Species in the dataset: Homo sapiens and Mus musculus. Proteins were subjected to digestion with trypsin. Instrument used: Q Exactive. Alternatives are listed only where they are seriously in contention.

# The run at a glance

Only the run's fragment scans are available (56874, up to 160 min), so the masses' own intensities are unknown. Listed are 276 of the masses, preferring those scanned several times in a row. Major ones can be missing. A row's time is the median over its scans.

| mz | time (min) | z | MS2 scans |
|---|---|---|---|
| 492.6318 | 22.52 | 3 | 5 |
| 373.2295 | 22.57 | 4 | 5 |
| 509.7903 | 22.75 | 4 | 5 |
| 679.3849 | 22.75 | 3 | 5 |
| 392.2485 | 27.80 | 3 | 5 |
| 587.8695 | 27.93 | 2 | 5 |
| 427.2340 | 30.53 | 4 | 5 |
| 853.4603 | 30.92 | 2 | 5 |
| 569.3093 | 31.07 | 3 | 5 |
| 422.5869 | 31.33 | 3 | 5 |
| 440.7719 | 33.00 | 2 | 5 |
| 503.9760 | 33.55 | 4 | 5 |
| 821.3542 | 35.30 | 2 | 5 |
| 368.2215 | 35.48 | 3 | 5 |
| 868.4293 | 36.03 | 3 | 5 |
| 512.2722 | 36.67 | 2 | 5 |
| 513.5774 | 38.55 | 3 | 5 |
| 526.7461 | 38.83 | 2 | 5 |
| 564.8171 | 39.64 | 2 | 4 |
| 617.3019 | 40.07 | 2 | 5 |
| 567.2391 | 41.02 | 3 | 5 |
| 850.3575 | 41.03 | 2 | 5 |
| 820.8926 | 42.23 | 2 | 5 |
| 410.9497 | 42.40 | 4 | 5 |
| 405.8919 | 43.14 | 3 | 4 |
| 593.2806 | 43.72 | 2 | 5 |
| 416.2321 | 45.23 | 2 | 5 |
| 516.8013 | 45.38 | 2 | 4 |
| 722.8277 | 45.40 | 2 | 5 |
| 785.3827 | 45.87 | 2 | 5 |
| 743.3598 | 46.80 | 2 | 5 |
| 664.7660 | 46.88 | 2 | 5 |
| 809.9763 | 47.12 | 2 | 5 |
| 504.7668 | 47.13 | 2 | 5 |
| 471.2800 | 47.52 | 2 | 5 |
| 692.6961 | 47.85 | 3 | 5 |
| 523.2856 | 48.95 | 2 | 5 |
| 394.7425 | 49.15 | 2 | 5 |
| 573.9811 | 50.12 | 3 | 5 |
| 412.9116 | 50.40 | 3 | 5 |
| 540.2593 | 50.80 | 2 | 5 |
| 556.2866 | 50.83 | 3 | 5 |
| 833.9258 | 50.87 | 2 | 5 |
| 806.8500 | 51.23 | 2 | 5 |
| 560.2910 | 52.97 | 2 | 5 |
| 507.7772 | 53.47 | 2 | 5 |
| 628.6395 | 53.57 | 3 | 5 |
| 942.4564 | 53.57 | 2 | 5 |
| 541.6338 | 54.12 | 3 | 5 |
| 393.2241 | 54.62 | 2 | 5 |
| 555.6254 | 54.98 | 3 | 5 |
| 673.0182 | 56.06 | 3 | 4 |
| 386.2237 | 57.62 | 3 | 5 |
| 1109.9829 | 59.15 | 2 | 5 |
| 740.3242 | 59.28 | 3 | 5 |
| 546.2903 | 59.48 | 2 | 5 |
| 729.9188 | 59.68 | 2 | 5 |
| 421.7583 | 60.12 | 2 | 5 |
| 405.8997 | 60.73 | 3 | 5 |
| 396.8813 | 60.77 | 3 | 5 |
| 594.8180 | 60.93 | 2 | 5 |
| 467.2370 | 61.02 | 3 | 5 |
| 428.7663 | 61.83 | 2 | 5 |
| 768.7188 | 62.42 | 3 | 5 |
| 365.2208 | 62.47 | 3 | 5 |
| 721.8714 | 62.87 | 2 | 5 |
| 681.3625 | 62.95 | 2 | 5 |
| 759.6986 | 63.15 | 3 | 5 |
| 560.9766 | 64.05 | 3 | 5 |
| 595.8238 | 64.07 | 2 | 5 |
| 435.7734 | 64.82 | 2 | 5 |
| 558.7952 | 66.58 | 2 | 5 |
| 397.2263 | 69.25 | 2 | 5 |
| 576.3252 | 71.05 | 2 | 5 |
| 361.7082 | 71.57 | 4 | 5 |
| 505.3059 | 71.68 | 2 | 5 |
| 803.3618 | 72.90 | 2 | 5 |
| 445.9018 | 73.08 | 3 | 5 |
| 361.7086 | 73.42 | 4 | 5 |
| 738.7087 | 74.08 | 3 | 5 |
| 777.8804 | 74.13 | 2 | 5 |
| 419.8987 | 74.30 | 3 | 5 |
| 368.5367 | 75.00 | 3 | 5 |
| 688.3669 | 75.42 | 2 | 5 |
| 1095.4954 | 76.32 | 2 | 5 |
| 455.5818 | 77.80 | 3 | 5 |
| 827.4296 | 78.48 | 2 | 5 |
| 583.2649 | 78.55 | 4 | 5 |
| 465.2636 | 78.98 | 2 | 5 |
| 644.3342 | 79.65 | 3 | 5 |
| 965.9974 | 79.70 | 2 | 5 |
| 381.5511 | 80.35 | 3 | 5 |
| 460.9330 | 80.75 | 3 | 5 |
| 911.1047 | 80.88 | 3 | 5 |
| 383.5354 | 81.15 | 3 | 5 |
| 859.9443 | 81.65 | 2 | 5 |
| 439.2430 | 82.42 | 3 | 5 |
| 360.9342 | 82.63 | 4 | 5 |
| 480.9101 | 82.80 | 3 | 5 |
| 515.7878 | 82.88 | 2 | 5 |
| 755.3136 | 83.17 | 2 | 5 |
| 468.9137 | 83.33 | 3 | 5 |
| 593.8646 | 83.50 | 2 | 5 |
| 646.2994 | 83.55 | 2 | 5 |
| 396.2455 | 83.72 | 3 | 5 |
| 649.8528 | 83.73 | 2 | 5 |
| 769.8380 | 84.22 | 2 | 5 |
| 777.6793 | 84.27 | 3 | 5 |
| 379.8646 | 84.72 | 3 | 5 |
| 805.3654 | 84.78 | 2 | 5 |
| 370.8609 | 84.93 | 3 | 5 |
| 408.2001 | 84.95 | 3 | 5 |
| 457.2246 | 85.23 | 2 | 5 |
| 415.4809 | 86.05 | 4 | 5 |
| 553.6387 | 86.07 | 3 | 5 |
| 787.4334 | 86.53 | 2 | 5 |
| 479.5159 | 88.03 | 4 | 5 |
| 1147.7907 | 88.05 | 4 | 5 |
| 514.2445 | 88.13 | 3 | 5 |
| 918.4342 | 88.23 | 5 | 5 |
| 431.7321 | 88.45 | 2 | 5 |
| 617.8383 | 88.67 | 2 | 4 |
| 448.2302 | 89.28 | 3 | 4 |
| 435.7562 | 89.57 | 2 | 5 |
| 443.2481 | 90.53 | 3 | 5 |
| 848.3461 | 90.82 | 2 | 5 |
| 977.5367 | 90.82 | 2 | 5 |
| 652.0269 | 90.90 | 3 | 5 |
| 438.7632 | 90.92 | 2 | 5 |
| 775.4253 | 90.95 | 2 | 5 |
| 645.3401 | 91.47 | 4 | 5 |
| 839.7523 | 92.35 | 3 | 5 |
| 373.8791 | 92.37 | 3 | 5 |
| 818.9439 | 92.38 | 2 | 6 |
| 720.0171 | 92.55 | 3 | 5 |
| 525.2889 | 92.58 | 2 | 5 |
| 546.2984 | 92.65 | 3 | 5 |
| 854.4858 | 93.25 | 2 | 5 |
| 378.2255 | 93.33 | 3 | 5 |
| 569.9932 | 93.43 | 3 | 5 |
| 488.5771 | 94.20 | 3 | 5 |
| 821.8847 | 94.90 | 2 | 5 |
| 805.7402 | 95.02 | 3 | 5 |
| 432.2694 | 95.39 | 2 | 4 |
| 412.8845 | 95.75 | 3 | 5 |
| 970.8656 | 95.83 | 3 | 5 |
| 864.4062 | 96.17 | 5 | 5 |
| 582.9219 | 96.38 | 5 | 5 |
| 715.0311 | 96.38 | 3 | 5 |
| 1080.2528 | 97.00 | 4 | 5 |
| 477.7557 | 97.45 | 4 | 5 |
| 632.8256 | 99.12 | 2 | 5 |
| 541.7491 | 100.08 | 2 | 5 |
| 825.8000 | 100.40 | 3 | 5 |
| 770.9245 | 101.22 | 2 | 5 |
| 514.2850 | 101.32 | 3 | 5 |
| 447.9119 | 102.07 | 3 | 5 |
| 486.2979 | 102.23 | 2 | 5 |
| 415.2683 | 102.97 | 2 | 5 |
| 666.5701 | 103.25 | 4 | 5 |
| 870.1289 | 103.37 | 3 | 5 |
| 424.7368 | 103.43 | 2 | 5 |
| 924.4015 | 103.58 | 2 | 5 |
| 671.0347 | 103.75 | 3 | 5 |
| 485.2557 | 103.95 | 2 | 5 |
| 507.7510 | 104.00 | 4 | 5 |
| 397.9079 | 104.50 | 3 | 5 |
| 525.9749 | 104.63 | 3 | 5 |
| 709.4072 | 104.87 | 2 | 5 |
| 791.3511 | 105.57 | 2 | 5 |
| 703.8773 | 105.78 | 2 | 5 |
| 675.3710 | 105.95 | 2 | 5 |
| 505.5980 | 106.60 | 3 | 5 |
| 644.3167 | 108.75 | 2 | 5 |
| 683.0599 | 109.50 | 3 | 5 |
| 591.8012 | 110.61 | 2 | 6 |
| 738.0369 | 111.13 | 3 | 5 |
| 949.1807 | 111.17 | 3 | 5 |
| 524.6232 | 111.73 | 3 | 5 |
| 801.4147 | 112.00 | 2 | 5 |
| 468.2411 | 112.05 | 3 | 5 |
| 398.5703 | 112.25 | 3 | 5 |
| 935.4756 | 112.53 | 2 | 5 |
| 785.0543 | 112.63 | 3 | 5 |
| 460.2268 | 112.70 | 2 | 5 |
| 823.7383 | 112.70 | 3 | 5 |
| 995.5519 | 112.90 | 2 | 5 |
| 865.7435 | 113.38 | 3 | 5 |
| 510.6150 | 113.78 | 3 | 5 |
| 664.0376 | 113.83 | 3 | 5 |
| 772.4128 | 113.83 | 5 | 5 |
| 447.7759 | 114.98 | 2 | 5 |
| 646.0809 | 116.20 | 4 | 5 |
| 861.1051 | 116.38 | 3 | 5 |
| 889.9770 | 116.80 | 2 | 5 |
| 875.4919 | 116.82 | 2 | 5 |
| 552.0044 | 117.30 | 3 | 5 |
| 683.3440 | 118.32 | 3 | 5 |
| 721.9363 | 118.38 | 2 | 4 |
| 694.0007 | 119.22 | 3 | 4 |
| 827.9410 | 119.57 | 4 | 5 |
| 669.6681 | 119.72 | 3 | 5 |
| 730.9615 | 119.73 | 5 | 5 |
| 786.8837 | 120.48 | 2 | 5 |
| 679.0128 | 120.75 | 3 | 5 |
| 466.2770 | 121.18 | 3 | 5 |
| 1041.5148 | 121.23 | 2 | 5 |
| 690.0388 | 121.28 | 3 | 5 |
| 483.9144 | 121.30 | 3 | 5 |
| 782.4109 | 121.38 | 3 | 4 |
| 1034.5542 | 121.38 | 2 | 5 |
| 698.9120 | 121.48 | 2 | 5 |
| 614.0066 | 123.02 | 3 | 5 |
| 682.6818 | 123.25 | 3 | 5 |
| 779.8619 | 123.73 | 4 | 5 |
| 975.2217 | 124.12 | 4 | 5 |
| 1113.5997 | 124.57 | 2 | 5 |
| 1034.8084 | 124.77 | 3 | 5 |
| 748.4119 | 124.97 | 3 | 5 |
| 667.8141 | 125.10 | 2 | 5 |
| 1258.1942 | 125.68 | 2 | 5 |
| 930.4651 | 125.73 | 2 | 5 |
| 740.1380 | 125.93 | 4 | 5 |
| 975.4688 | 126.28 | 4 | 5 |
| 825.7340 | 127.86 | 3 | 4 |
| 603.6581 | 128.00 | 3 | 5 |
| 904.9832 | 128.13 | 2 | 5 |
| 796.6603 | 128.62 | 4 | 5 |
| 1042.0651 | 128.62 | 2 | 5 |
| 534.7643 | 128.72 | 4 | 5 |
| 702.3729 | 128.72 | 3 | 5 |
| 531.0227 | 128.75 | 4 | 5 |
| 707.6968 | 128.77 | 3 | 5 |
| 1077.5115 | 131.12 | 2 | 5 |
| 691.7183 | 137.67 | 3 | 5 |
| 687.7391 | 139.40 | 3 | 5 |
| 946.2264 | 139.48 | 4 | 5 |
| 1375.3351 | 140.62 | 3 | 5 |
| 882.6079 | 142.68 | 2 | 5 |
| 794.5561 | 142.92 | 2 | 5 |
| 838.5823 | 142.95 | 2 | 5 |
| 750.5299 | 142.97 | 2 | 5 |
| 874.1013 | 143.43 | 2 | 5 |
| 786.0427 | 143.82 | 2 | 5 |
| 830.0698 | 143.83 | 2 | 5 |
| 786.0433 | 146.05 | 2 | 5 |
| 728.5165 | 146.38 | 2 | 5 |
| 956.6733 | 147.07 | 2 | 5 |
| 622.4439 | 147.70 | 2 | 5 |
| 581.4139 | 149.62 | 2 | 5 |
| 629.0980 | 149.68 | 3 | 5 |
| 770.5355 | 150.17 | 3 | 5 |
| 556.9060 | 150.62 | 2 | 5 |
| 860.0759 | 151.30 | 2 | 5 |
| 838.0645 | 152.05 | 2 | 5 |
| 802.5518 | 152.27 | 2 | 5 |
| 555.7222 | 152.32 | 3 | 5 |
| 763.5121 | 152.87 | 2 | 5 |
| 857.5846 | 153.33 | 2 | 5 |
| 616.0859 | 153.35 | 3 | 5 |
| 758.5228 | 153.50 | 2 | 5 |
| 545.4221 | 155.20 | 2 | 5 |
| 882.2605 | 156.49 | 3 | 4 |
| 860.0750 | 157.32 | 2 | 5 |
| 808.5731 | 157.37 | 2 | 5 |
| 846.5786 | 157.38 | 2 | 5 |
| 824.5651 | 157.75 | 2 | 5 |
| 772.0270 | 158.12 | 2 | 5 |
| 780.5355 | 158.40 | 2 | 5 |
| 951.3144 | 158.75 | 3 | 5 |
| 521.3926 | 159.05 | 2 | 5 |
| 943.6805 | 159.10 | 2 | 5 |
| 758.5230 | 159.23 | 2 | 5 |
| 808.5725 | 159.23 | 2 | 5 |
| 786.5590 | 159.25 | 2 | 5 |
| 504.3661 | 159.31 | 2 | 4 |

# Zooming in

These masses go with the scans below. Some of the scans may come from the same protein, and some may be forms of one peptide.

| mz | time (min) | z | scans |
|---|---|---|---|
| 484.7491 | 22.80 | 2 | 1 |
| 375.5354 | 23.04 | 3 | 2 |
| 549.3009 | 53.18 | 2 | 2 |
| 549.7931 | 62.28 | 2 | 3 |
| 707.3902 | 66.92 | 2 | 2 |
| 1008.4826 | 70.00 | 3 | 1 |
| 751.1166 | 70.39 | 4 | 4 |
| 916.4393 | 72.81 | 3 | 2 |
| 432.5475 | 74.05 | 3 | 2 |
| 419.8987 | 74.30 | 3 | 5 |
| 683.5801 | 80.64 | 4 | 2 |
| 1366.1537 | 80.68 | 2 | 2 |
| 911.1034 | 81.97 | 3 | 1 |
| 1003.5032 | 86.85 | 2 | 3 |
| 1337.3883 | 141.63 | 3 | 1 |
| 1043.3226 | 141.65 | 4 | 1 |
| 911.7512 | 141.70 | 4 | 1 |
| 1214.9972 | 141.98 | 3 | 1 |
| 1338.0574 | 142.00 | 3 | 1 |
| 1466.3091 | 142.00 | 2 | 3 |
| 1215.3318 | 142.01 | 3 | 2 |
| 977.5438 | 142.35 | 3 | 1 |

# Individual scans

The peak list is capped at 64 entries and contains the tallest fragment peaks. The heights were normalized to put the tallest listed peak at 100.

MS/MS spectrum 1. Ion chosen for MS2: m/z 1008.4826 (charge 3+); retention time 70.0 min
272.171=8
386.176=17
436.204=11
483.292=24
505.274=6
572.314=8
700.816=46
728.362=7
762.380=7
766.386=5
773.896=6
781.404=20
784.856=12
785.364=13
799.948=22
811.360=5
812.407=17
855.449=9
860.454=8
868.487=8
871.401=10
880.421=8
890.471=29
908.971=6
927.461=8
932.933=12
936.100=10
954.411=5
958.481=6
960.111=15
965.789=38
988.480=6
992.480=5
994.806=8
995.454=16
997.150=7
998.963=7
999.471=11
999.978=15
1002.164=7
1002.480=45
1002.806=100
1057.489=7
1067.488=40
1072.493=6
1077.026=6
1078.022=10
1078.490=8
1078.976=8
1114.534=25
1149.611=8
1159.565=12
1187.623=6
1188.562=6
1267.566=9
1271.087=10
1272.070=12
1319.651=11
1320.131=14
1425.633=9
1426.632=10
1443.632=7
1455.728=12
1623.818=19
Peak assignments:
483.292,y5+
868.487,y9+
1159.565,y12+
1455.728,y16+
728.362,y16++
1623.818,y18+
812.407,y18++
927.461,y20++
1077.026,y23++
1319.651,y27++
386.176,b3+
871.401,b7+
436.204,b7++
700.816,b12++
784.856,b14++
932.933,b18++
1078.490,b21++
1271.087,b25++
988.480,y10-NH3+
1002.480,p-H2O+++
1002.806,p-NH3+++
785.364,b14++ M+1
Putative peptide: NRDRAEEPMATEPAPAGAPGDLGSQPPAAK with a sodium ion in place of a proton (+21.982 Da) (unlocalised) (tentative, 40%)

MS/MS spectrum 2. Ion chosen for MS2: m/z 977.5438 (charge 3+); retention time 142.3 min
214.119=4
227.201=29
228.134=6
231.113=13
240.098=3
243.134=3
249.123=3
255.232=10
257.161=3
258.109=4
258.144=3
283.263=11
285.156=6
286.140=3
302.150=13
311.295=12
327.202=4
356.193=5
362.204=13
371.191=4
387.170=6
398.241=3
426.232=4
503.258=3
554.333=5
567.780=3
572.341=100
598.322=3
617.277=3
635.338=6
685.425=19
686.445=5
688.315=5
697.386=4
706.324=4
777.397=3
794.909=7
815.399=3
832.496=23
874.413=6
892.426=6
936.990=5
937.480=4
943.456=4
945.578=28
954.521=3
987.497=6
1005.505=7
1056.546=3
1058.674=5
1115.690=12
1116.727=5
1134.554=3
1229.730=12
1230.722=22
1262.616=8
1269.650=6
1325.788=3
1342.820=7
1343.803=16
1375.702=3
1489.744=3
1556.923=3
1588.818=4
Peak assignments:
362.204,y3+
572.341,y5+
685.425,y6+
832.496,y7+
945.578,y8+
1058.674,y9+
1115.690,y10+
1229.730,y11+
1342.820,y12+
249.123,b2+
706.324,b7+
892.426,b9+
1005.505,b10+
1134.554,b11+
1262.616,b12+
1375.702,b13+
1489.744,b14+
1588.818,b15+
257.161,y2-H2O+
258.144,y2-NH3+
554.333,y5-H2O+
1325.788,y12-NH3+
231.113,b2-H2O+
302.150,b3-H2O+
617.277,b6-H2O+
688.315,b7-H2O+
874.413,b9-H2O+
987.497,b10-H2O+
214.119,int NV
228.134,int LN
240.098,int EQ-H2O
243.134,int LE
258.109,int EQ
285.156,int ING
327.202,int LNV
356.193,int QLN
371.191,int LEQ
387.170,int APSM
398.241,int INGI
Putative peptide: FTAPSMASVLEQLNVINGILFIPLSQK (firm, 99%)

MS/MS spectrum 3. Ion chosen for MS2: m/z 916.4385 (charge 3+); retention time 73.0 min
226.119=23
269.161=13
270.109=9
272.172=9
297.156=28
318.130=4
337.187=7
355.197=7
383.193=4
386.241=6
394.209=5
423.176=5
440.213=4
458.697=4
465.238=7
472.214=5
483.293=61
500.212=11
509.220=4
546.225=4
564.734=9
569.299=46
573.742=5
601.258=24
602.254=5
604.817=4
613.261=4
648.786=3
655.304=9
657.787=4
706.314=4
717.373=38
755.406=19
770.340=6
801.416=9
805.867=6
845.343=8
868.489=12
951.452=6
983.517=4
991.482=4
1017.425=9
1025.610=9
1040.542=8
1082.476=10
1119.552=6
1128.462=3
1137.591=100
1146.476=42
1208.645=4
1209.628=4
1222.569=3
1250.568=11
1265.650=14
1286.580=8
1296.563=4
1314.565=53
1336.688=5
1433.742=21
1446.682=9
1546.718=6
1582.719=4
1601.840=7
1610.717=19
Peak assignments:
386.241,y4+
483.293,y5+
755.406,y8+
868.489,y9+
983.517,y10+
1040.542,y11+
1137.591,y12+
569.299,y12++
604.817,y13++
1265.650,y14+
1336.688,y15+
1433.742,y16+
717.373,y16++
1601.840,y18+
801.416,y18++
472.214,b4+
601.258,b5+
845.343,b7+
423.176,b7++
458.697,b8++
1017.425,b9+
509.220,b9++
1146.476,b10+
573.742,b10++
1314.565,b12+
657.787,b12++
706.314,b13++
770.340,b15++
1610.717,b16+
805.867,b16++
500.212,b9-H2O++
1082.476,b10-CH4SO+
1128.462,b10-H2O+
564.734,b10-H2O++
613.261,b11-H2O++
1250.568,b12-CH4SO+
1296.563,b12-H2O+
648.786,b12-H2O++
1546.718,b16-CH4SO+
1582.719,a16+
226.119,int QP
270.109,int PGD
297.156,int APAG
337.187,int PAPA
383.193,int PGDL
394.209,int QPPA
440.213,int PGDLG
546.225,int PM(+15.99)ATE
Putative peptide: DRAEEPM(+15.99)ATEPAPAGAPGDLGSQPPAAK (firm, 99%)

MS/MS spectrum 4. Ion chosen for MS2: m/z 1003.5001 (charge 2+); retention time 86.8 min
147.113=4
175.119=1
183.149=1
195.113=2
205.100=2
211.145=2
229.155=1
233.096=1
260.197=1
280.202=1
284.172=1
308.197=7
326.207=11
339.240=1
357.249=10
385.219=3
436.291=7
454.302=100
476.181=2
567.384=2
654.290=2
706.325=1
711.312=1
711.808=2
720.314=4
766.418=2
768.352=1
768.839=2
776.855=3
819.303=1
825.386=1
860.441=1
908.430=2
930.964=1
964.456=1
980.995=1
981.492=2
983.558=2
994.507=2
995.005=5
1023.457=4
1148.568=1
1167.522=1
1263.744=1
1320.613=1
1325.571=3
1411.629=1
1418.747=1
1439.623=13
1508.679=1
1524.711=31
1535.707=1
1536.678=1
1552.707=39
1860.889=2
Peak assignments:
147.113,y1+
260.197,y2+
357.249,y3+
454.302,y4+
567.384,y5+
983.558,y10+
233.096,b2+
476.181,b4+
908.430,b7+
1023.457,b8+
1325.571,b12+
1439.623,b13+
720.314,b13++
1552.707,b14+
776.855,b14++
825.386,b15++
339.240,y3-H2O+
436.291,y4-H2O+
654.290,b12-H2O++
711.312,b13-H2O++
711.808,b13-NH3++
205.100,a2+
1411.629,a13+
1524.711,a14+
994.507,p-H2O++
183.149,int IP-CO
195.113,int PP
211.145,int IP
308.197,int IPP
Putative peptide: TMNEIYRN(+0.98)GSSANIPPLK (firm, 99%)

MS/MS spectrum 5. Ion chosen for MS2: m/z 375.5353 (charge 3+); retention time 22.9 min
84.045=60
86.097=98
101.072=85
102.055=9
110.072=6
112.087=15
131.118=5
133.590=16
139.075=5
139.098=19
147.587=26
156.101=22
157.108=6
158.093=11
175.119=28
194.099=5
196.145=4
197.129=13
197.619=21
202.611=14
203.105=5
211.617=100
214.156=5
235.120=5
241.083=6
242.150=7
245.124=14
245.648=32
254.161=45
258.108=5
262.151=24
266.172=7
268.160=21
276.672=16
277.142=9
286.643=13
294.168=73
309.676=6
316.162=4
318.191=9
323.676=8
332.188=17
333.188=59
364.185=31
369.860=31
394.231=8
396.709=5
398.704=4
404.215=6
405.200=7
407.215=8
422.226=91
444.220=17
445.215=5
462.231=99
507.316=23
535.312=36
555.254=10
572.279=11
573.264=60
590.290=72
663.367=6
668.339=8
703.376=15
Peak assignments:
175.119,y1+
262.151,y2+
333.188,y3+
462.231,y4+
590.290,y5+
703.376,y6+
294.168,b2+
147.587,b2++
422.226,b3+
211.617,b3++
535.312,b4+
268.160,b4++
663.367,b5+
332.188,b5++
396.709,b6++
157.108,y1-H2O+
158.093,y1-NH3+
245.124,y2-NH3+
316.162,y3-NH3+
444.220,y4-H2O+
572.279,y5-H2O+
573.264,y5-NH3+
286.643,y5-H2O++
407.215,y7-H2O++
277.142,b2-NH3+
139.075,b2-NH3++
404.215,b3-H2O+
405.200,b3-NH3+
202.611,b3-H2O++
203.105,b3-NH3++
323.676,b5-NH3++
266.172,a2+
394.231,a3+
507.316,a4+
369.860,p-NH3+++
214.156,int QL-CO
242.150,int QL
258.108,int QE
84.045,imm(E-H2O)
86.097,imm(L/I)
101.072,imm(Q)
102.055,imm(E)
110.072,imm(H)
112.087,imm(R-NH3)
Putative peptide: RHQLQEASR (firm, 99%)

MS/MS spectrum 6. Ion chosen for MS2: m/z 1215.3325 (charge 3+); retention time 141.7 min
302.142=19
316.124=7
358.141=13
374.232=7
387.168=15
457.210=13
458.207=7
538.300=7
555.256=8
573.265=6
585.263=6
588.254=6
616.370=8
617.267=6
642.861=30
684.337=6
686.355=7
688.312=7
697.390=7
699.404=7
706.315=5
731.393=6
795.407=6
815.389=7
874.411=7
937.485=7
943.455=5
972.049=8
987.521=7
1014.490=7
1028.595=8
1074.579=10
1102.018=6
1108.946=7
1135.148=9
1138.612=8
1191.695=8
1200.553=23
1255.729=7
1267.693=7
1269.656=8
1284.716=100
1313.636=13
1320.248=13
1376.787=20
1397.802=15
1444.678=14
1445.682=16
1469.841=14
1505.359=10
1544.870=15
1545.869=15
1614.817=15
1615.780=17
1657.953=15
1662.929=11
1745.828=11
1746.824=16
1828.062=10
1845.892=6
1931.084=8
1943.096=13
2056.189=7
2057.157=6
Compared with scan 2, this peptide measures about 713.37 Da heavier. Shared peaks include scan 2's b7+. Shifted by that mass: scan 2's y11+ to 1943.096 (y17+ here), y12+ to 2056.189 (y18+ here).
Peak assignments:
616.370,y5+
731.393,y6+
1074.579,y9+
1284.716,y11+
642.861,y11++
1397.802,y12+
699.404,y12++
1544.870,y13+
1657.953,y14+
1828.062,y16+
1943.096,y17+
972.049,y17++
2056.189,y18+
1028.595,y18++
1135.148,y20++
1191.695,y21++
1255.729,y22++
1320.248,y23++
1376.787,y24++
1469.841,y26++
1505.359,y27++
1662.929,y30++
1108.946,y30+++
706.315,b7+
1267.693,y11-NH3+
617.267,b6-H2O+
688.312,b7-H2O+
874.411,b9-H2O+
387.168,int APSM
1545.869,y13+ M+1
Putative peptide: FTAPSMASVLEQLNVIN(+0.98)GILFIPLSQKDLENLK (firm, 98%)

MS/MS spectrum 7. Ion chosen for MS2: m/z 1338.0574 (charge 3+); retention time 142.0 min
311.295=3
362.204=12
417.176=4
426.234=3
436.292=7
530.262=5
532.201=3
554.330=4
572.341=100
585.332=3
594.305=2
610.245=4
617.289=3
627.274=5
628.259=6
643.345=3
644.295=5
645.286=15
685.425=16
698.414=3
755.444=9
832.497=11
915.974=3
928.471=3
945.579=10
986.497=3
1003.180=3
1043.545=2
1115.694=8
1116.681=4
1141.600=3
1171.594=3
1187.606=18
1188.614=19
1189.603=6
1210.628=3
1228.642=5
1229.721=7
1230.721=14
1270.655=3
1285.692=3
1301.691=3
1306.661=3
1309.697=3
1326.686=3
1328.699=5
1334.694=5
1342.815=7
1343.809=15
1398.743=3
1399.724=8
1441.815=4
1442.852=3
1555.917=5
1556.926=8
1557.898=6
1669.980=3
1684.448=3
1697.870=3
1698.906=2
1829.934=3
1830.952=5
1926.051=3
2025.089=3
Peak assignments:
362.204,y3+
572.341,y5+
685.425,y6+
832.497,y7+
945.579,y8+
1115.694,y10+
1229.721,y11+
1342.815,y12+
1555.917,y14+
417.176,b5+
532.201,b6+
645.286,b7+
1328.699,b13+
1399.724,b14+
986.497,b20++
1171.594,b23++
1334.694,b26++
554.330,y5-H2O+
627.274,b7-H2O+
628.259,b7-NH3+
1210.628,b12-NH3+
617.289,a7+
426.234,int PLSQ
436.292,int PPLK
1230.721,y11+ M+1
1343.809,y12+ M+1
1556.926,y14+ M+1
Putative peptide: NGSSAN(+0.98)IPPLKFTAPSMASVLEQLNVINGILFIPLSQK with an M+2 precursor (fair, 70%); N(+0.98)GSSANIPPLKFTAPSMASVLEQLNVINGILFIPLSQK with an M+2 precursor (speculative, 20%)

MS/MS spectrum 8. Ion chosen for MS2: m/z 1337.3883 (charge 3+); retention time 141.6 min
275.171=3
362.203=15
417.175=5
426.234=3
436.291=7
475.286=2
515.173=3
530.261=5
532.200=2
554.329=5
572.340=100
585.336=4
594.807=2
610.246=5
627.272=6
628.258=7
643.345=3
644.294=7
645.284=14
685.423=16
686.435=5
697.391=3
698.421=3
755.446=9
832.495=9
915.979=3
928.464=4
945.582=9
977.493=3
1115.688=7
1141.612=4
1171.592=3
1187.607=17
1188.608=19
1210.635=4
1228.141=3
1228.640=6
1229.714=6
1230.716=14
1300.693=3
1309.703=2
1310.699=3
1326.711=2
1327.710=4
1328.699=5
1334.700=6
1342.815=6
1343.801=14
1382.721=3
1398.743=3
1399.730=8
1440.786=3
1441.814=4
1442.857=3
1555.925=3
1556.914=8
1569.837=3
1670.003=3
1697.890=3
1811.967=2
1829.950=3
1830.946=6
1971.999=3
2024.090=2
Compared with scan 2, this peptide measures about 1079.53 Da heavier. The peaks in common include that scan's y3+, y5+, y6+, y7+, y8+, y10+, y11+ and y12+. Shifted by that mass: scan 2's b9+ to 1971.999 (b20+ here).
Peak assignments:
275.171,y2+
362.203,y3+
475.286,y4+
572.340,y5+
685.423,y6+
832.495,y7+
945.582,y8+
1115.688,y10+
1229.714,y11+
1342.815,y12+
1555.925,y14+
417.175,b5+
532.200,b6+
645.284,b7+
1328.699,b13+
1399.730,b14+
1971.999,b20+
1171.592,b23++
1228.141,b24++
1334.700,b26++
554.329,y5-H2O+
515.173,b6-NH3+
627.272,b7-H2O+
628.258,b7-NH3+
1310.699,b13-H2O+
1382.721,b14-NH3+
928.464,b19-NH3++
977.493,b20-H2O++
1300.693,a13+
426.234,int PLSQ
436.291,int PPLK
1228.640,b24++ M+1
Putative peptide: NGSSAN(+0.98)IPPLKFTAPSMASVLEQLNVINGILFIPLSQK (fair, 75%); N(+0.98)GSSANIPPLKFTAPSMASVLEQLNVINGILFIPLSQK (speculative, 15%)
Positional isomers that this scan does not fully resolve.

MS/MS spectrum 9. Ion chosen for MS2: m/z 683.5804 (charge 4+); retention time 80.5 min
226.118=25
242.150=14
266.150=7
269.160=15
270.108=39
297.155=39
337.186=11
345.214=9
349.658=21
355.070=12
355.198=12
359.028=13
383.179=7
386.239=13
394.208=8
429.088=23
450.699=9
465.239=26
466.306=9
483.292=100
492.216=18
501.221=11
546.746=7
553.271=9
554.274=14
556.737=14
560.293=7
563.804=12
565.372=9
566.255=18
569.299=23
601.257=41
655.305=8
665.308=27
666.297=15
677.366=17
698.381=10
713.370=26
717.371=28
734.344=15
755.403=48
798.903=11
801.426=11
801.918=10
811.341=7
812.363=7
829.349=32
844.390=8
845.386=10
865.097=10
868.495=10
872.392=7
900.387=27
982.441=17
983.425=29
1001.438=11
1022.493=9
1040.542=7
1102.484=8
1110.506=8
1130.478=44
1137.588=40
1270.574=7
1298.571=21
Against scan 3, the neutral mass is about 16.00 Da lighter. The peaks in common include scan 3's y4+, y5+, y8+, y9+, y11+, y12+, y12++ and y16++. Moved by the same mass, divided by the ion's charge: scan 3's b7+ to 829.349, b8++ to 450.699, b9+ to 1001.438, b9++ to 501.221, b10+ to 1130.478.
Peak assignments:
386.239,y4+
483.292,y5+
242.150,y5++
698.381,y7+
755.403,y8+
868.495,y9+
1040.542,y11+
1137.588,y12+
569.299,y12++
717.371,y16++
601.257,b5+
349.658,b6++
829.349,b7+
900.387,b8+
450.699,b8++
1001.438,b9+
501.221,b9++
1130.478,b10+
1298.571,b12+
560.293,y12-H2O++
811.341,b7-H2O+
983.425,b9-H2O+
492.216,b9-H2O++
556.737,b10-H2O++
872.392,a8+
1102.484,a10+
1270.574,a12+
226.118,int QP
266.150,int PAP
270.108,int PGD
297.155,int APAG
337.186,int PAPA
394.208,int QPPA
Putative peptide: DRAEEPMATEPAPAGAPGDLGSQPPAAK (firm, 99%)

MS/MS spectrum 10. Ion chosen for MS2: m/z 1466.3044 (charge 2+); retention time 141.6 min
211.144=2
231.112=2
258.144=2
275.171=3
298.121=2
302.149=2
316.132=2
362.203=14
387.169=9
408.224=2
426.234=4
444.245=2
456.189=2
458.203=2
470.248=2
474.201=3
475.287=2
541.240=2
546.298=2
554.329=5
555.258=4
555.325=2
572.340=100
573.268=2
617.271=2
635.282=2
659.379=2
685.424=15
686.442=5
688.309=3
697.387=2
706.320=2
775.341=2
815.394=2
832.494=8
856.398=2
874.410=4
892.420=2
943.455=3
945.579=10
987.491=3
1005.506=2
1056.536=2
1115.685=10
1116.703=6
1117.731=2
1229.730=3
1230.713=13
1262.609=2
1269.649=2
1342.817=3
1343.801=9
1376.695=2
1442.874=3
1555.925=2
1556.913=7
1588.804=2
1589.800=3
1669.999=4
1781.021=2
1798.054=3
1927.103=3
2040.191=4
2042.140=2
Compared with scan 2, this peptide measures about 0.98 Da heavier. The peaks in common include scan 2's b12+, b15+, y3+, y5+, y6+, y7+, y8+ and y10+. Moved by the same mass: that scan's y11+ to 1230.713, y12+ to 1343.801.
Peak assignments:
275.171,y2+
362.203,y3+
475.287,y4+
572.340,y5+
685.424,y6+
832.494,y7+
945.579,y8+
1115.685,y10+
1230.713,y11+
1343.801,y12+
1442.874,y13+
1556.913,y14+
1669.999,y15+
1798.054,y16+
1927.103,y17+
2040.191,y18+
635.282,b6+
706.320,b7+
892.420,b9+
1005.506,b10+
1262.609,b12+
1588.804,b15+
258.144,y2-NH3+
554.329,y5-H2O+
1781.021,y16-NH3+
231.112,b2-H2O+
302.149,b3-H2O+
617.271,b6-H2O+
688.309,b7-H2O+
775.341,b8-H2O+
874.410,b9-H2O+
987.491,b10-H2O+
211.144,int IP
298.121,int PSM-H2O
316.132,int PSM
387.169,int APSM
426.234,int PLSQ
474.201,int PSMAS
573.268,int PSMASV
1589.800,b15+ M+1
Putative peptide: FTAPSMASVLEQLNVIN(+0.98)GILFIPLSQK (firm, 99%)

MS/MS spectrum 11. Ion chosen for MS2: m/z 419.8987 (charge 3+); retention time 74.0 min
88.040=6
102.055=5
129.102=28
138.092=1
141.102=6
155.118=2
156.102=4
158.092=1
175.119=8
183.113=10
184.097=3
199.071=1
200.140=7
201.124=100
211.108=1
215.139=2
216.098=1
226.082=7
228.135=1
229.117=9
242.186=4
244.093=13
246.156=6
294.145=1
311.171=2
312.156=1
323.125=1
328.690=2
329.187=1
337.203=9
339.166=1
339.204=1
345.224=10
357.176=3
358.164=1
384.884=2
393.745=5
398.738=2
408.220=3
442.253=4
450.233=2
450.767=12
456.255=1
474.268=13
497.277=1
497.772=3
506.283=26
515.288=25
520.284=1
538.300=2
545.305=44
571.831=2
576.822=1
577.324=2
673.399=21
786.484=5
Peak assignments:
175.119,y1+
246.156,y2+
345.224,y3+
474.268,y4+
545.305,y5+
673.399,y6+
337.203,y6++
786.484,y7+
393.745,y7++
450.767,y8++
515.288,y9++
571.831,y10++
229.117,b2+
358.164,b3+
158.092,y1-NH3+
456.255,y4-H2O+
328.690,y6-NH3++
442.253,y8-NH3++
506.283,y9-H2O++
211.108,b2-H2O+
88.040,a1+
201.124,a2+
200.140,int KA
216.098,int EN-CO
226.082,int EN-H2O
228.135,int NL
242.186,int LK
244.093,int EN
339.166,int LEN-H2O
357.176,int LEN
102.055,imm(E)
Putative peptide: DLENLKAEVAR (firm, 99%)

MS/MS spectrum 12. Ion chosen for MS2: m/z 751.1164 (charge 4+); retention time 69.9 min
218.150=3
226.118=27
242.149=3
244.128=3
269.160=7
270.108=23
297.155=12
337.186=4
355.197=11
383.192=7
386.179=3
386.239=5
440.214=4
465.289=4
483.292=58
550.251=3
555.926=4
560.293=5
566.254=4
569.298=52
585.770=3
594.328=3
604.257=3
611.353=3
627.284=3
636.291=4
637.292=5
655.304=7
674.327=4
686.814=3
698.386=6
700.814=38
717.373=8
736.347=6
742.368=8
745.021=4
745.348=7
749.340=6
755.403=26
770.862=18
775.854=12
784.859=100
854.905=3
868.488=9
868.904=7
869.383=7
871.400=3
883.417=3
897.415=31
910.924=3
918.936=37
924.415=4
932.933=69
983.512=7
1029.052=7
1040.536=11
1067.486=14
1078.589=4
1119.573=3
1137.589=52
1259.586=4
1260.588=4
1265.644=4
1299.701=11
Against scan 9, the neutral mass is about 270.14 Da heavier. Recurring here: that scan's y5++, y7+, y8+, y9+, y11+, y12+, y12++ and y16++. Moved by the same mass, divided by the ion's charge: that scan's b5+ to 871.400 (b7+ here), b8++ to 585.770 (b10++ here), b9++ to 636.291 (b11++ here).
Peak assignments:
218.150,y2+
386.239,y4+
483.292,y5+
242.149,y5++
611.353,y6+
698.386,y7+
755.403,y8+
868.488,y9+
983.512,y10+
1040.536,y11+
1137.589,y12+
569.298,y12++
1265.644,y14+
717.373,y16++
386.179,b3+
871.400,b7+
550.251,b9++
585.770,b10++
636.291,b11++
700.814,b12++
749.340,b13++
784.859,b14++
555.926,b15+++
868.904,b16++
897.415,b17++
932.933,b18++
1067.486,b21++
594.328,y6-NH3+
1119.573,y12-H2O+
560.293,y12-H2O++
627.284,b11-H2O++
775.854,b14-H2O++
924.415,b18-NH3++
226.118,int QP
270.108,int PGD
297.155,int APAG
337.186,int PAPA
383.192,int PGDL
440.214,int PGDLG
Putative peptide: NRDRAEEPMATEPAPAGAPGDLGSQPPAAK (firm, 99%)

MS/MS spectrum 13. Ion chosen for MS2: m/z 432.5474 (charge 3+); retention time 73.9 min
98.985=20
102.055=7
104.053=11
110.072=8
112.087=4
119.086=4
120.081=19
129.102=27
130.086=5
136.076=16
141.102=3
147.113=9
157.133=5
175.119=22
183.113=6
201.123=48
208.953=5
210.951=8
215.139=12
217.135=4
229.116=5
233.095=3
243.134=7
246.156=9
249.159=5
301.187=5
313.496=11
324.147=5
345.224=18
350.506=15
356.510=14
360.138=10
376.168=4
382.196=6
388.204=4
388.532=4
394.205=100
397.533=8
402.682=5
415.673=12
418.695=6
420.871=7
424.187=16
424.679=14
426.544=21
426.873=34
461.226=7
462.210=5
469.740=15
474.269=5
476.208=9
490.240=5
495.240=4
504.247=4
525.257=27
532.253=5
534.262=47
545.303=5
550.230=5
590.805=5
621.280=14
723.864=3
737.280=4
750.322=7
Against scan 11, this peptide measures about 37.95 Da heavier. Shared peaks include that scan's b2+, y1+, y2+, y3+, y4+ and y5+. Shifted by that mass, divided by the ion's charge: scan 11's y9++ to 534.262, y10++ to 590.805.
Peak assignments:
175.119,y1+
246.156,y2+
345.224,y3+
474.269,y4+
545.303,y5+
534.262,y9++
356.510,y9+++
590.805,y10++
394.205,y10+++
229.116,b2+
376.168,b6++
476.208,b8++
525.257,y9-H2O++
402.682,b7-H2O++
201.123,a2+
426.544,p-H2O+++
426.873,p-NH3+++
102.055,imm(E)
112.087,imm(R-NH3)
Putative peptide: DLENLKAEVAR and a calcium ion in place of two protons (+37.947 Da), position not fixed by the fragments (good, 90%)

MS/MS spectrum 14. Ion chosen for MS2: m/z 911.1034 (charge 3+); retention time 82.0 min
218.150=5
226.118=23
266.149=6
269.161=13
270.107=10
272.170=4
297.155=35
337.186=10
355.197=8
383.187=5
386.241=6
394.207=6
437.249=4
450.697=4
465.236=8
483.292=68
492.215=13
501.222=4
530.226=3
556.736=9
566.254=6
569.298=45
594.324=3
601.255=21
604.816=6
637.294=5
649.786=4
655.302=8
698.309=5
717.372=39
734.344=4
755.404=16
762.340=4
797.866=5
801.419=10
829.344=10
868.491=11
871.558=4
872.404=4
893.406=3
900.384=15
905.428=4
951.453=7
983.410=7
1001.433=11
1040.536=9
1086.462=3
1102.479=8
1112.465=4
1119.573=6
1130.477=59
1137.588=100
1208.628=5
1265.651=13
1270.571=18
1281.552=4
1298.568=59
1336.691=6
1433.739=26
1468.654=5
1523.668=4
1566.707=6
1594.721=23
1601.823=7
Same neutral mass as scan 9, at another charge, but 2 min later. Recurring here: that scan's y4+, y5+, y8+, y9+, y11+, y12+, y12++ and y16++.
Peak assignments:
218.150,y2+
386.241,y4+
483.292,y5+
755.404,y8+
868.491,y9+
1040.536,y11+
1137.588,y12+
569.298,y12++
1208.628,y13+
604.816,y13++
1265.651,y14+
1336.691,y15+
1433.739,y16+
717.372,y16++
1601.823,y18+
801.419,y18++
601.255,b5+
698.309,b6+
829.344,b7+
900.384,b8+
450.697,b8++
1001.433,b9+
501.222,b9++
1130.477,b10+
1298.568,b12+
649.786,b12++
1523.668,b15+
762.340,b15++
1594.721,b16+
797.866,b16++
594.324,y6-NH3+
1119.573,y12-H2O+
492.215,b9-H2O++
1112.465,b10-H2O+
556.736,b10-H2O++
1281.552,b12-NH3+
1102.479,a10+
1270.571,a12+
905.428,p-NH3+++
226.118,int QP
266.149,int PAP
270.107,int PGD
297.155,int APAG
337.186,int PAPA
394.207,int QPPA
530.226,int PMATE
Putative peptide: DRAEEPMATEPAPAGAPGDLGSQPPAAK (firm, 99%)

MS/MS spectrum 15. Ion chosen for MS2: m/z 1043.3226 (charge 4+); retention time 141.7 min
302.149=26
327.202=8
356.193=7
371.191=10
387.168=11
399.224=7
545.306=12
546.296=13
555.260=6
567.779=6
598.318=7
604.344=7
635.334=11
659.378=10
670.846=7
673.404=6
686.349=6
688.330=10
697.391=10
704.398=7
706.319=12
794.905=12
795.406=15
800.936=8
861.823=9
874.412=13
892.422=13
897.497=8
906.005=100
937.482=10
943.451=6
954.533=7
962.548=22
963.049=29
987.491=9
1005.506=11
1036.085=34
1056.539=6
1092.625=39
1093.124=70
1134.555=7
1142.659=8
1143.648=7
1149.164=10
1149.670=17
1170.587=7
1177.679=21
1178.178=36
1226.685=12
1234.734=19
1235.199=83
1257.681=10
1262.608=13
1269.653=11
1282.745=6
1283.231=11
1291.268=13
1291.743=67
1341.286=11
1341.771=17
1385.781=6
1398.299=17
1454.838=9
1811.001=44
Compared with scan 6, this peptide measures about 526.29 Da heavier. Shared peaks include that scan's b7+. Shifted by that mass, divided by the ion's charge: that scan's y5+ to 1142.659 (y10+ here), y6+ to 1257.681 (y11+ here), y11+ to 1811.001 (y16+ here), y11++ to 906.005 (y16++ here), y12++ to 962.548 (y17++ here).
Peak assignments:
545.306,y5+
673.404,y6+
1142.659,y10+
1257.681,y11+
1385.781,y12+
800.936,y14++
1811.001,y16+
906.005,y16++
604.344,y16+++
962.548,y17++
1036.085,y18++
1092.625,y19++
1149.164,y20++
1177.679,y21++
1235.199,y22++
1291.743,y23++
1341.286,y24++
1398.299,y25++
1454.838,y26++
706.319,b7+
892.422,b9+
1005.506,b10+
1134.555,b11+
1262.608,b12+
897.497,y16-NH3++
1226.685,y22-NH3++
1282.745,y23-H2O++
1283.231,y23-NH3++
302.149,b3-H2O+
874.412,b9-H2O+
987.491,b10-H2O+
327.202,int LNV
356.193,int QLN
371.191,int LEQ
387.168,int APSM
399.224,int IN(+0.98)GI
963.049,y17++ M+1
1093.124,y19++ M+1
1149.670,y20++ M+1
1178.178,y21++ M+1
Putative peptide: FTAPSMASVLEQLNVIN(+0.98)GILFIPLSQKDLENLKAEVAR (good, 95%)

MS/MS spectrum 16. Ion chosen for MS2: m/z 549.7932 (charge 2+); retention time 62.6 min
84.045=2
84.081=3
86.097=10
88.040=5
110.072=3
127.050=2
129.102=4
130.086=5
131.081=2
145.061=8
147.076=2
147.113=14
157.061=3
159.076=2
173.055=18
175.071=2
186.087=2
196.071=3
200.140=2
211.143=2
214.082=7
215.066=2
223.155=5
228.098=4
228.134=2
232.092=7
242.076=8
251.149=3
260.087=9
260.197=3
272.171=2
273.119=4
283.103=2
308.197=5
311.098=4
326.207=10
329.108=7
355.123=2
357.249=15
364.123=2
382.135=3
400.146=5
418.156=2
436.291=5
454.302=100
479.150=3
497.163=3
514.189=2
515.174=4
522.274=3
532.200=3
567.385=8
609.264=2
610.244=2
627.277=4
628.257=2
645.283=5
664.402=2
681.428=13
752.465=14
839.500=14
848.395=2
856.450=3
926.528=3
Against scan 4, this peptide measures about 907.41 Da lighter. Shared peaks include that scan's y1+, y2+, y3+, y4+ and y5+. Shifted by that mass: that scan's b12+ to 418.156 (b5+ here), b13+ to 532.200 (b6+ here), b14+ to 645.283 (b7+ here).
Peak assignments:
147.113,y1+
260.197,y2+
357.249,y3+
454.302,y4+
567.385,y5+
681.428,y6+
752.465,y7+
839.500,y8+
926.528,y9+
173.055,b2+
260.087,b3+
418.156,b5+
532.200,b6+
645.283,b7+
129.102,y1-H2O+
130.086,y1-NH3+
436.291,y4-H2O+
664.402,y6-NH3+
242.076,b3-H2O+
329.108,b4-H2O+
400.146,b5-H2O+
514.189,b6-H2O+
515.174,b6-NH3+
627.277,b7-H2O+
628.257,b7-NH3+
88.040,a1+
145.061,a2+
232.092,a3+
131.081,int SA-CO
147.076,int SS-CO
157.061,int SS-H2O
159.076,int SA
175.071,int SS
186.087,int AN
200.140,int NI-CO
211.143,int IP
228.134,int NI
273.119,int SAN
308.197,int IPP
84.081,imm(K-NH3)
86.097,imm(L/I)
Putative peptide: N(+0.98)GSSANIPPLK (firm, 99%)

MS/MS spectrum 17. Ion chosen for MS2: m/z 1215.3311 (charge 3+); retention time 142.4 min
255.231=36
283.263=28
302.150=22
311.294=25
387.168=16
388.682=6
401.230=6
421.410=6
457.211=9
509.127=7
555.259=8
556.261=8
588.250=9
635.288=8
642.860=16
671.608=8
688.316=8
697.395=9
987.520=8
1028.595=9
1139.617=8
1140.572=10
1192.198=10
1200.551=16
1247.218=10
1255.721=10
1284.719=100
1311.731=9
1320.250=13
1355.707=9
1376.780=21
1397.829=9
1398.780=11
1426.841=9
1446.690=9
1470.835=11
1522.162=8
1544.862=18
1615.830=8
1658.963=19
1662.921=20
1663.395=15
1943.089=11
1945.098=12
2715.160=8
The same precursor as scan 6. Recurring here: that scan's y11++, y13+, y17+, y18++, y22++, y23++, y24++ and y30++.
Peak assignments:
1284.719,y11+
642.860,y11++
1544.862,y13+
1943.089,y17+
1028.595,y18++
1255.721,y22++
1320.250,y23++
1376.780,y24++
1662.921,y30++
635.288,b6+
1247.218,y22-NH3++
1311.731,y23-NH3++
302.150,b3-H2O+
688.316,b7-H2O+
387.168,int APSM
Putative peptide: FTAPSMASVLEQLNVIN(+0.98)GILFIPLSQKDLENLK (fair, 70%)

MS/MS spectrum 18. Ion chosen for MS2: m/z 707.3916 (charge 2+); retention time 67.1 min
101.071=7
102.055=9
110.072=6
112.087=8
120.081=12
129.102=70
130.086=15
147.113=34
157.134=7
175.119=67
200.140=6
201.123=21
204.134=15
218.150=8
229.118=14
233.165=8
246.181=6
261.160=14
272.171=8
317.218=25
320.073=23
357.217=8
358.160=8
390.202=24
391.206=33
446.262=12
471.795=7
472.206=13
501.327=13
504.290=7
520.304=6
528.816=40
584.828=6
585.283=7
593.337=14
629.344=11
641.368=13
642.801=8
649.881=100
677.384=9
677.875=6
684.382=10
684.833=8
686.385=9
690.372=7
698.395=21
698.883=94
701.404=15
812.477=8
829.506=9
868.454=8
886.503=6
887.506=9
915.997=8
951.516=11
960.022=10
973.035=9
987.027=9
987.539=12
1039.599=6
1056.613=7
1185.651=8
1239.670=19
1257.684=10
Compared with scan 11, this peptide measures about 156.09 Da heavier. The peaks in common include that scan's b2+, b3+ and y1+. Moved by the same mass, divided by the ion's charge: that scan's y3+ to 501.327 (y4+ here), y5+ to 701.404 (y6+ here), y6+ to 829.506 (y7+ here), y7++ to 471.795 (y8++ here), y8++ to 528.816 (y9++ here).
Peak assignments:
175.119,y1+
501.327,y4+
701.404,y6+
829.506,y7+
471.795,y8++
528.816,y9++
593.337,y10++
649.881,y11++
229.118,b2+
358.160,b3+
472.206,b4+
585.283,b5+
1239.670,b11+
684.382,y6-NH3+
812.477,y7-NH3+
1039.599,y9-NH3+
520.304,y9-NH3++
584.828,y10-NH3++
641.368,y11-NH3++
201.123,a2+
698.395,p-H2O++
698.883,p-NH3++
200.140,int KA
102.055,imm(E)
112.087,imm(R-NH3)
Putative peptide: DLENLKAEVARR (firm, 99%)

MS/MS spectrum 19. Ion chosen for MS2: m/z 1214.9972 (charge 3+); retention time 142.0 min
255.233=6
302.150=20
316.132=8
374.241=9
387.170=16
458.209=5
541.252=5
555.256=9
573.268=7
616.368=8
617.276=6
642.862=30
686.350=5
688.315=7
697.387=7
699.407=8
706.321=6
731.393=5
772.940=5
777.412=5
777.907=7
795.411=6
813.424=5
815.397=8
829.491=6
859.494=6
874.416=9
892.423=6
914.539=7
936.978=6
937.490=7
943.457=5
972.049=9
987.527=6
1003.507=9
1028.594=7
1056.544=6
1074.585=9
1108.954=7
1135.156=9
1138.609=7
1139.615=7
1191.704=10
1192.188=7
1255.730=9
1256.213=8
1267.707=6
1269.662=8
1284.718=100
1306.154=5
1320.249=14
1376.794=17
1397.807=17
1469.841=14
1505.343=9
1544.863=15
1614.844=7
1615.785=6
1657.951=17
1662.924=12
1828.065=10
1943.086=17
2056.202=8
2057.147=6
Relative to scan 6, the neutral mass is about 1.01 Da lighter. Recurring here: scan 6's y9+, y11+, y11++, y12+, y12++, y13+, y14+ and y16+.
Peak assignments:
374.241,y3+
616.368,y5+
731.393,y6+
859.494,y7+
1074.585,y9+
1284.718,y11+
642.862,y11++
1397.807,y12+
699.407,y12++
1544.863,y13+
772.940,y13++
1657.951,y14+
829.491,y14++
1828.065,y16+
914.539,y16++
706.321,b7+
892.423,b9+
1267.707,y11-NH3+
302.150,b3-H2O+
617.276,b6-H2O+
688.315,b7-H2O+
874.416,b9-H2O+
316.132,int PSM
387.170,int APSM
573.268,int PSMASV
Putative peptide: FTAPSMASVLEQLNVINGILFIPLSQKDLENLK (good, 90%)

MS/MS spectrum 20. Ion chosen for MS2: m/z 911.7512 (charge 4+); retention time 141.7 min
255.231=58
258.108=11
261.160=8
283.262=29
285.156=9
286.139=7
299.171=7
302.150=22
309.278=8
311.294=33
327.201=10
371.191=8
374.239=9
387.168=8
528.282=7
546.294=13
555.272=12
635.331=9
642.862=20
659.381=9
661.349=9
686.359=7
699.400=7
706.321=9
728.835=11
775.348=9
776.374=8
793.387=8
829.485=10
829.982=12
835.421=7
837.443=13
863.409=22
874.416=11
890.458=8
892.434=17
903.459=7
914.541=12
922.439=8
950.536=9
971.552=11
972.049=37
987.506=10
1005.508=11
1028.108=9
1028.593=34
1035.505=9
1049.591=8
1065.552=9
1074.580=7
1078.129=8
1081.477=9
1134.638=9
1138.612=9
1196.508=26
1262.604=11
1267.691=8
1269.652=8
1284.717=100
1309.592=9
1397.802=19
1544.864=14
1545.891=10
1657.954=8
Same neutral mass as scan 6, at another charge and at about the same time. Recurring here: that scan's y11+, y11++, y12+, y12++, y13+, y14+, y17++ and y18++.
Peak assignments:
374.239,y3+
1074.580,y9+
1284.717,y11+
642.862,y11++
1397.802,y12+
699.400,y12++
1544.864,y13+
1657.954,y14+
829.485,y14++
914.541,y16++
972.049,y17++
1028.593,y18++
1078.129,y19++
706.321,b7+
892.434,b9+
1005.508,b10+
1262.604,b12+
1267.691,y11-NH3+
302.150,b3-H2O+
775.348,b8-H2O+
874.416,b9-H2O+
987.506,b10-H2O+
258.108,int EQ
261.160,int LF
286.139,int IN(+0.98)G
327.201,int LNV
371.191,int LEQ
387.168,int APSM
829.982,y14++ M+1
Putative peptide: FTAPSMASVLEQLNVIN(+0.98)GILFIPLSQKDLENLK (fair, 75%); FTAPSMASVLEQLNVINGILFIPLSQKDLENLK with an M+1 precursor (speculative, 15%)
The 1 Da shift has two readings: isotope or deamidation.

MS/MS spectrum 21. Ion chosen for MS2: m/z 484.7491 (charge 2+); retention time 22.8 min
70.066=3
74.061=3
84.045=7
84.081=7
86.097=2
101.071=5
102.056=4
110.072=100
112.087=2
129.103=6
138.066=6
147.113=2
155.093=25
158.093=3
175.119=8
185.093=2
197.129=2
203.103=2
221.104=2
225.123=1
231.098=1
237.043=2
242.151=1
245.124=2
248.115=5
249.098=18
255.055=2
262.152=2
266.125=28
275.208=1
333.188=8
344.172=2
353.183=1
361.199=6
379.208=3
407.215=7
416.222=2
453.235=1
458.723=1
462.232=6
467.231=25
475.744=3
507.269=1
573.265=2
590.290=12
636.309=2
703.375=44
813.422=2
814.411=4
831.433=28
Relative to scan 5, the neutral mass is about 156.10 Da lighter. Recurring here: that scan's y1+, y2+, y3+, y4+, y5+ and y6+. Shifted by that mass: that scan's b3+ to 266.125 (b2+ here), b4+ to 379.208 (b3+ here), b5+ to 507.269 (b4+ here).
Peak assignments:
175.119,y1+
262.152,y2+
333.188,y3+
462.232,y4+
590.290,y5+
703.375,y6+
831.433,y7+
416.222,y7++
266.125,b2+
379.208,b3+
507.269,b4+
636.309,b5+
158.093,y1-NH3+
245.124,y2-NH3+
573.265,y5-NH3+
813.422,y7-H2O+
814.411,y7-NH3+
407.215,y7-H2O++
248.115,b2-H2O+
249.098,b2-NH3+
361.199,b3-H2O+
475.744,p-H2O++
242.151,int QL
84.045,imm(E-H2O)
86.097,imm(L/I)
101.071,imm(Q)
102.056,imm(E)
110.072,imm(H)
112.087,imm(R-NH3)
Putative peptide: HQLQEASR (firm, 99%)

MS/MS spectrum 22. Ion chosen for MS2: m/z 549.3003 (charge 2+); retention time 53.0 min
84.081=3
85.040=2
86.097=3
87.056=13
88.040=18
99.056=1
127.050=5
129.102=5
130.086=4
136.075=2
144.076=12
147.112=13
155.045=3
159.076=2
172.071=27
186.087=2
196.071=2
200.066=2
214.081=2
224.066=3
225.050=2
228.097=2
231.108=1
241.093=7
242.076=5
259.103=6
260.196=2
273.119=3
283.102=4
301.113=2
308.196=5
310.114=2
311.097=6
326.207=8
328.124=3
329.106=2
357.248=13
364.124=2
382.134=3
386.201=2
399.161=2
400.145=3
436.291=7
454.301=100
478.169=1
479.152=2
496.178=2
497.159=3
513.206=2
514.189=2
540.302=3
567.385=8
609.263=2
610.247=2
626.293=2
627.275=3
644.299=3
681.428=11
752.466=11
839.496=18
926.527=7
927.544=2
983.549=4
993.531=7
Compared with scan 16, this peptide measures about 0.99 Da lighter. Shared peaks include scan 16's y2+, y3+, y4+, y5+, y6+, y7+, y8+ and y9+. Shifted by that mass: that scan's b2+ to 172.071, b3+ to 259.103, b7+ to 644.299.
Peak assignments:
147.112,y1+
260.196,y2+
357.248,y3+
454.301,y4+
567.385,y5+
681.428,y6+
752.466,y7+
839.496,y8+
926.527,y9+
983.549,y10+
172.071,b2+
259.103,b3+
644.299,b7+
129.102,y1-H2O+
130.086,y1-NH3+
436.291,y4-H2O+
155.045,b2-NH3+
241.093,b3-H2O+
242.076,b3-NH3+
328.124,b4-H2O+
329.106,b4-NH3+
399.161,b5-H2O+
400.145,b5-NH3+
513.206,b6-H2O+
514.189,b6-NH3+
626.293,b7-H2O+
627.275,b7-NH3+
87.056,a1+
144.076,a2+
231.108,a3+
159.076,int SA
186.087,int AN
273.119,int SAN
308.196,int IPP
386.201,int SANI
84.081,imm(K-NH3)
86.097,imm(L/I)
Putative peptide: NGSSANIPPLK (firm, 99%)

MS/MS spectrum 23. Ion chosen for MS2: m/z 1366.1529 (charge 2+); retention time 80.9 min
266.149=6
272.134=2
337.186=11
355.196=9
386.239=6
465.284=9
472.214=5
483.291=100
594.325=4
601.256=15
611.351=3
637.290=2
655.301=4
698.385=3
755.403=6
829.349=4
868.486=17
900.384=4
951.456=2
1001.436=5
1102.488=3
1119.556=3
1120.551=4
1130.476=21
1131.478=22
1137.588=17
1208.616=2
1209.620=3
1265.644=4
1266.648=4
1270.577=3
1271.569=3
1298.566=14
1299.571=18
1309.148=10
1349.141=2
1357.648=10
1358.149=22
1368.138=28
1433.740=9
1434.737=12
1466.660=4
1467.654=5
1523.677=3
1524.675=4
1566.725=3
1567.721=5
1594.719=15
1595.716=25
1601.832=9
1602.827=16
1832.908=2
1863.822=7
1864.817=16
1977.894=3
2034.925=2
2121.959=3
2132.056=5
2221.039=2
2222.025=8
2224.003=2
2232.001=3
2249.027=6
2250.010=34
The same neutral mass as scan 9, in a different charge state and at about the same time. The peaks in common include that scan's b10+, b12+, y4+, y5+, y7+, y8+, y9+ and y12+.
Peak assignments:
386.239,y4+
483.291,y5+
611.351,y6+
698.385,y7+
755.403,y8+
868.486,y9+
1137.588,y12+
1208.616,y13+
1265.644,y14+
1433.740,y16+
1601.832,y18+
272.134,b2+
472.214,b4+
601.256,b5+
829.349,b7+
900.384,b8+
1001.436,b9+
1130.476,b10+
1298.566,b12+
1466.660,b14+
1523.677,b15+
1594.719,b16+
1863.822,b19+
2249.027,b23+
594.325,y6-NH3+
1120.551,y12-NH3+
2232.001,b23-NH3+
1102.488,a10+
1270.577,a12+
1566.725,a16+
1357.648,p-NH3++
266.149,int PAP
337.186,int PAPA
1131.478,b10+ M+1
1209.620,y13+ M+1
1266.648,y14+ M+1
1271.569,a12+ M+1
1299.571,b12+ M+1
1358.149,p-NH3++ M+1
1434.737,y16+ M+1
1467.654,b14+ M+1
1524.675,b15+ M+1
1567.721,a16+ M+1
1595.716,b16+ M+1
1602.827,y18+ M+1
1864.817,b19+ M+1
Putative peptide: DRAEEPMATEPAPAGAPGDLGSQPPAAK (firm, 99%)

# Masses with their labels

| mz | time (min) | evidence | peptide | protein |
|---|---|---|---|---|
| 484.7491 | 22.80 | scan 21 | HQLQEASR | CLUH |
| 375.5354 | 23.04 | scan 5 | RHQLQEASR | CLUH |
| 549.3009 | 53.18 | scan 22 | NGSSANIPPLK | CLUH |
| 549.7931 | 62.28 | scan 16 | N(+0.98)GSSANIPPLK | CLUH |
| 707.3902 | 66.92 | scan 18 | DLENLKAEVARR | CLUH |
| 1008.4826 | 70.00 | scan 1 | NRDRAEEPMATEPAPAGAPGDLGSQPPAAK with a sodium ion in place of a proton (+21.982 Da); the site is not settled (only a guess) | CLUH, if the peptide is right |
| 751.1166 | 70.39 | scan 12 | NRDRAEEPMATEPAPAGAPGDLGSQPPAAK | CLUH |
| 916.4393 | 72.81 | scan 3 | DRAEEPM(+15.99)ATEPAPAGAPGDLGSQPPAAK | CLUH |
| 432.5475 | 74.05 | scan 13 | DLENLKAEVAR and a calcium ion in place of two protons (+37.947 Da), position not fixed by the fragments | CLUH |
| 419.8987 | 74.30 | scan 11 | DLENLKAEVAR | CLUH |
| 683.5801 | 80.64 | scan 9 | DRAEEPMATEPAPAGAPGDLGSQPPAAK | CLUH |
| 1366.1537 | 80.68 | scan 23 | DRAEEPMATEPAPAGAPGDLGSQPPAAK | CLUH |
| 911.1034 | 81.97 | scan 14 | DRAEEPMATEPAPAGAPGDLGSQPPAAK | CLUH |
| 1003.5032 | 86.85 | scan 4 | TMNEIYRN(+0.98)GSSANIPPLK | CLUH |
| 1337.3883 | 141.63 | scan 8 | NGSSAN(+0.98)IPPLKFTAPSMASVLEQLNVINGILFIPLSQK (site uncertain) | CLUH |
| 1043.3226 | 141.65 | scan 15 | FTAPSMASVLEQLNVIN(+0.98)GILFIPLSQKDLENLKAEVAR | CLUH |
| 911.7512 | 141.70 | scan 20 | FTAPSMASVLEQLNVIN(+0.98)GILFIPLSQKDLENLK (uncertain) | CLUH |
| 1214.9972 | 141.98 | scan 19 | FTAPSMASVLEQLNVINGILFIPLSQKDLENLK | CLUH |
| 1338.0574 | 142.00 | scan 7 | NGSSAN(+0.98)IPPLKFTAPSMASVLEQLNVINGILFIPLSQK with an M+2 precursor (uncertain) | CLUH |
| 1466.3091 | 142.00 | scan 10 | FTAPSMASVLEQLNVIN(+0.98)GILFIPLSQK | CLUH |
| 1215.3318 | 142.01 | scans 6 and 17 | FTAPSMASVLEQLNVIN(+0.98)GILFIPLSQKDLENLK | CLUH |
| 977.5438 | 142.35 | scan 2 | FTAPSMASVLEQLNVINGILFIPLSQK | CLUH |

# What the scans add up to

- Scans 2, 3, 4, 5, 6, 7, 8, 9, 10, 11, 12, 13, 14, 15, 16, 18, 19, 20, 21, 22 and 23: 12 peptides of Clustered mitochondria protein homolog (CLUH, O75153). These scans cover residues 1207-1301 of its 1309 residues. Scans 1 and 17 may belong here too.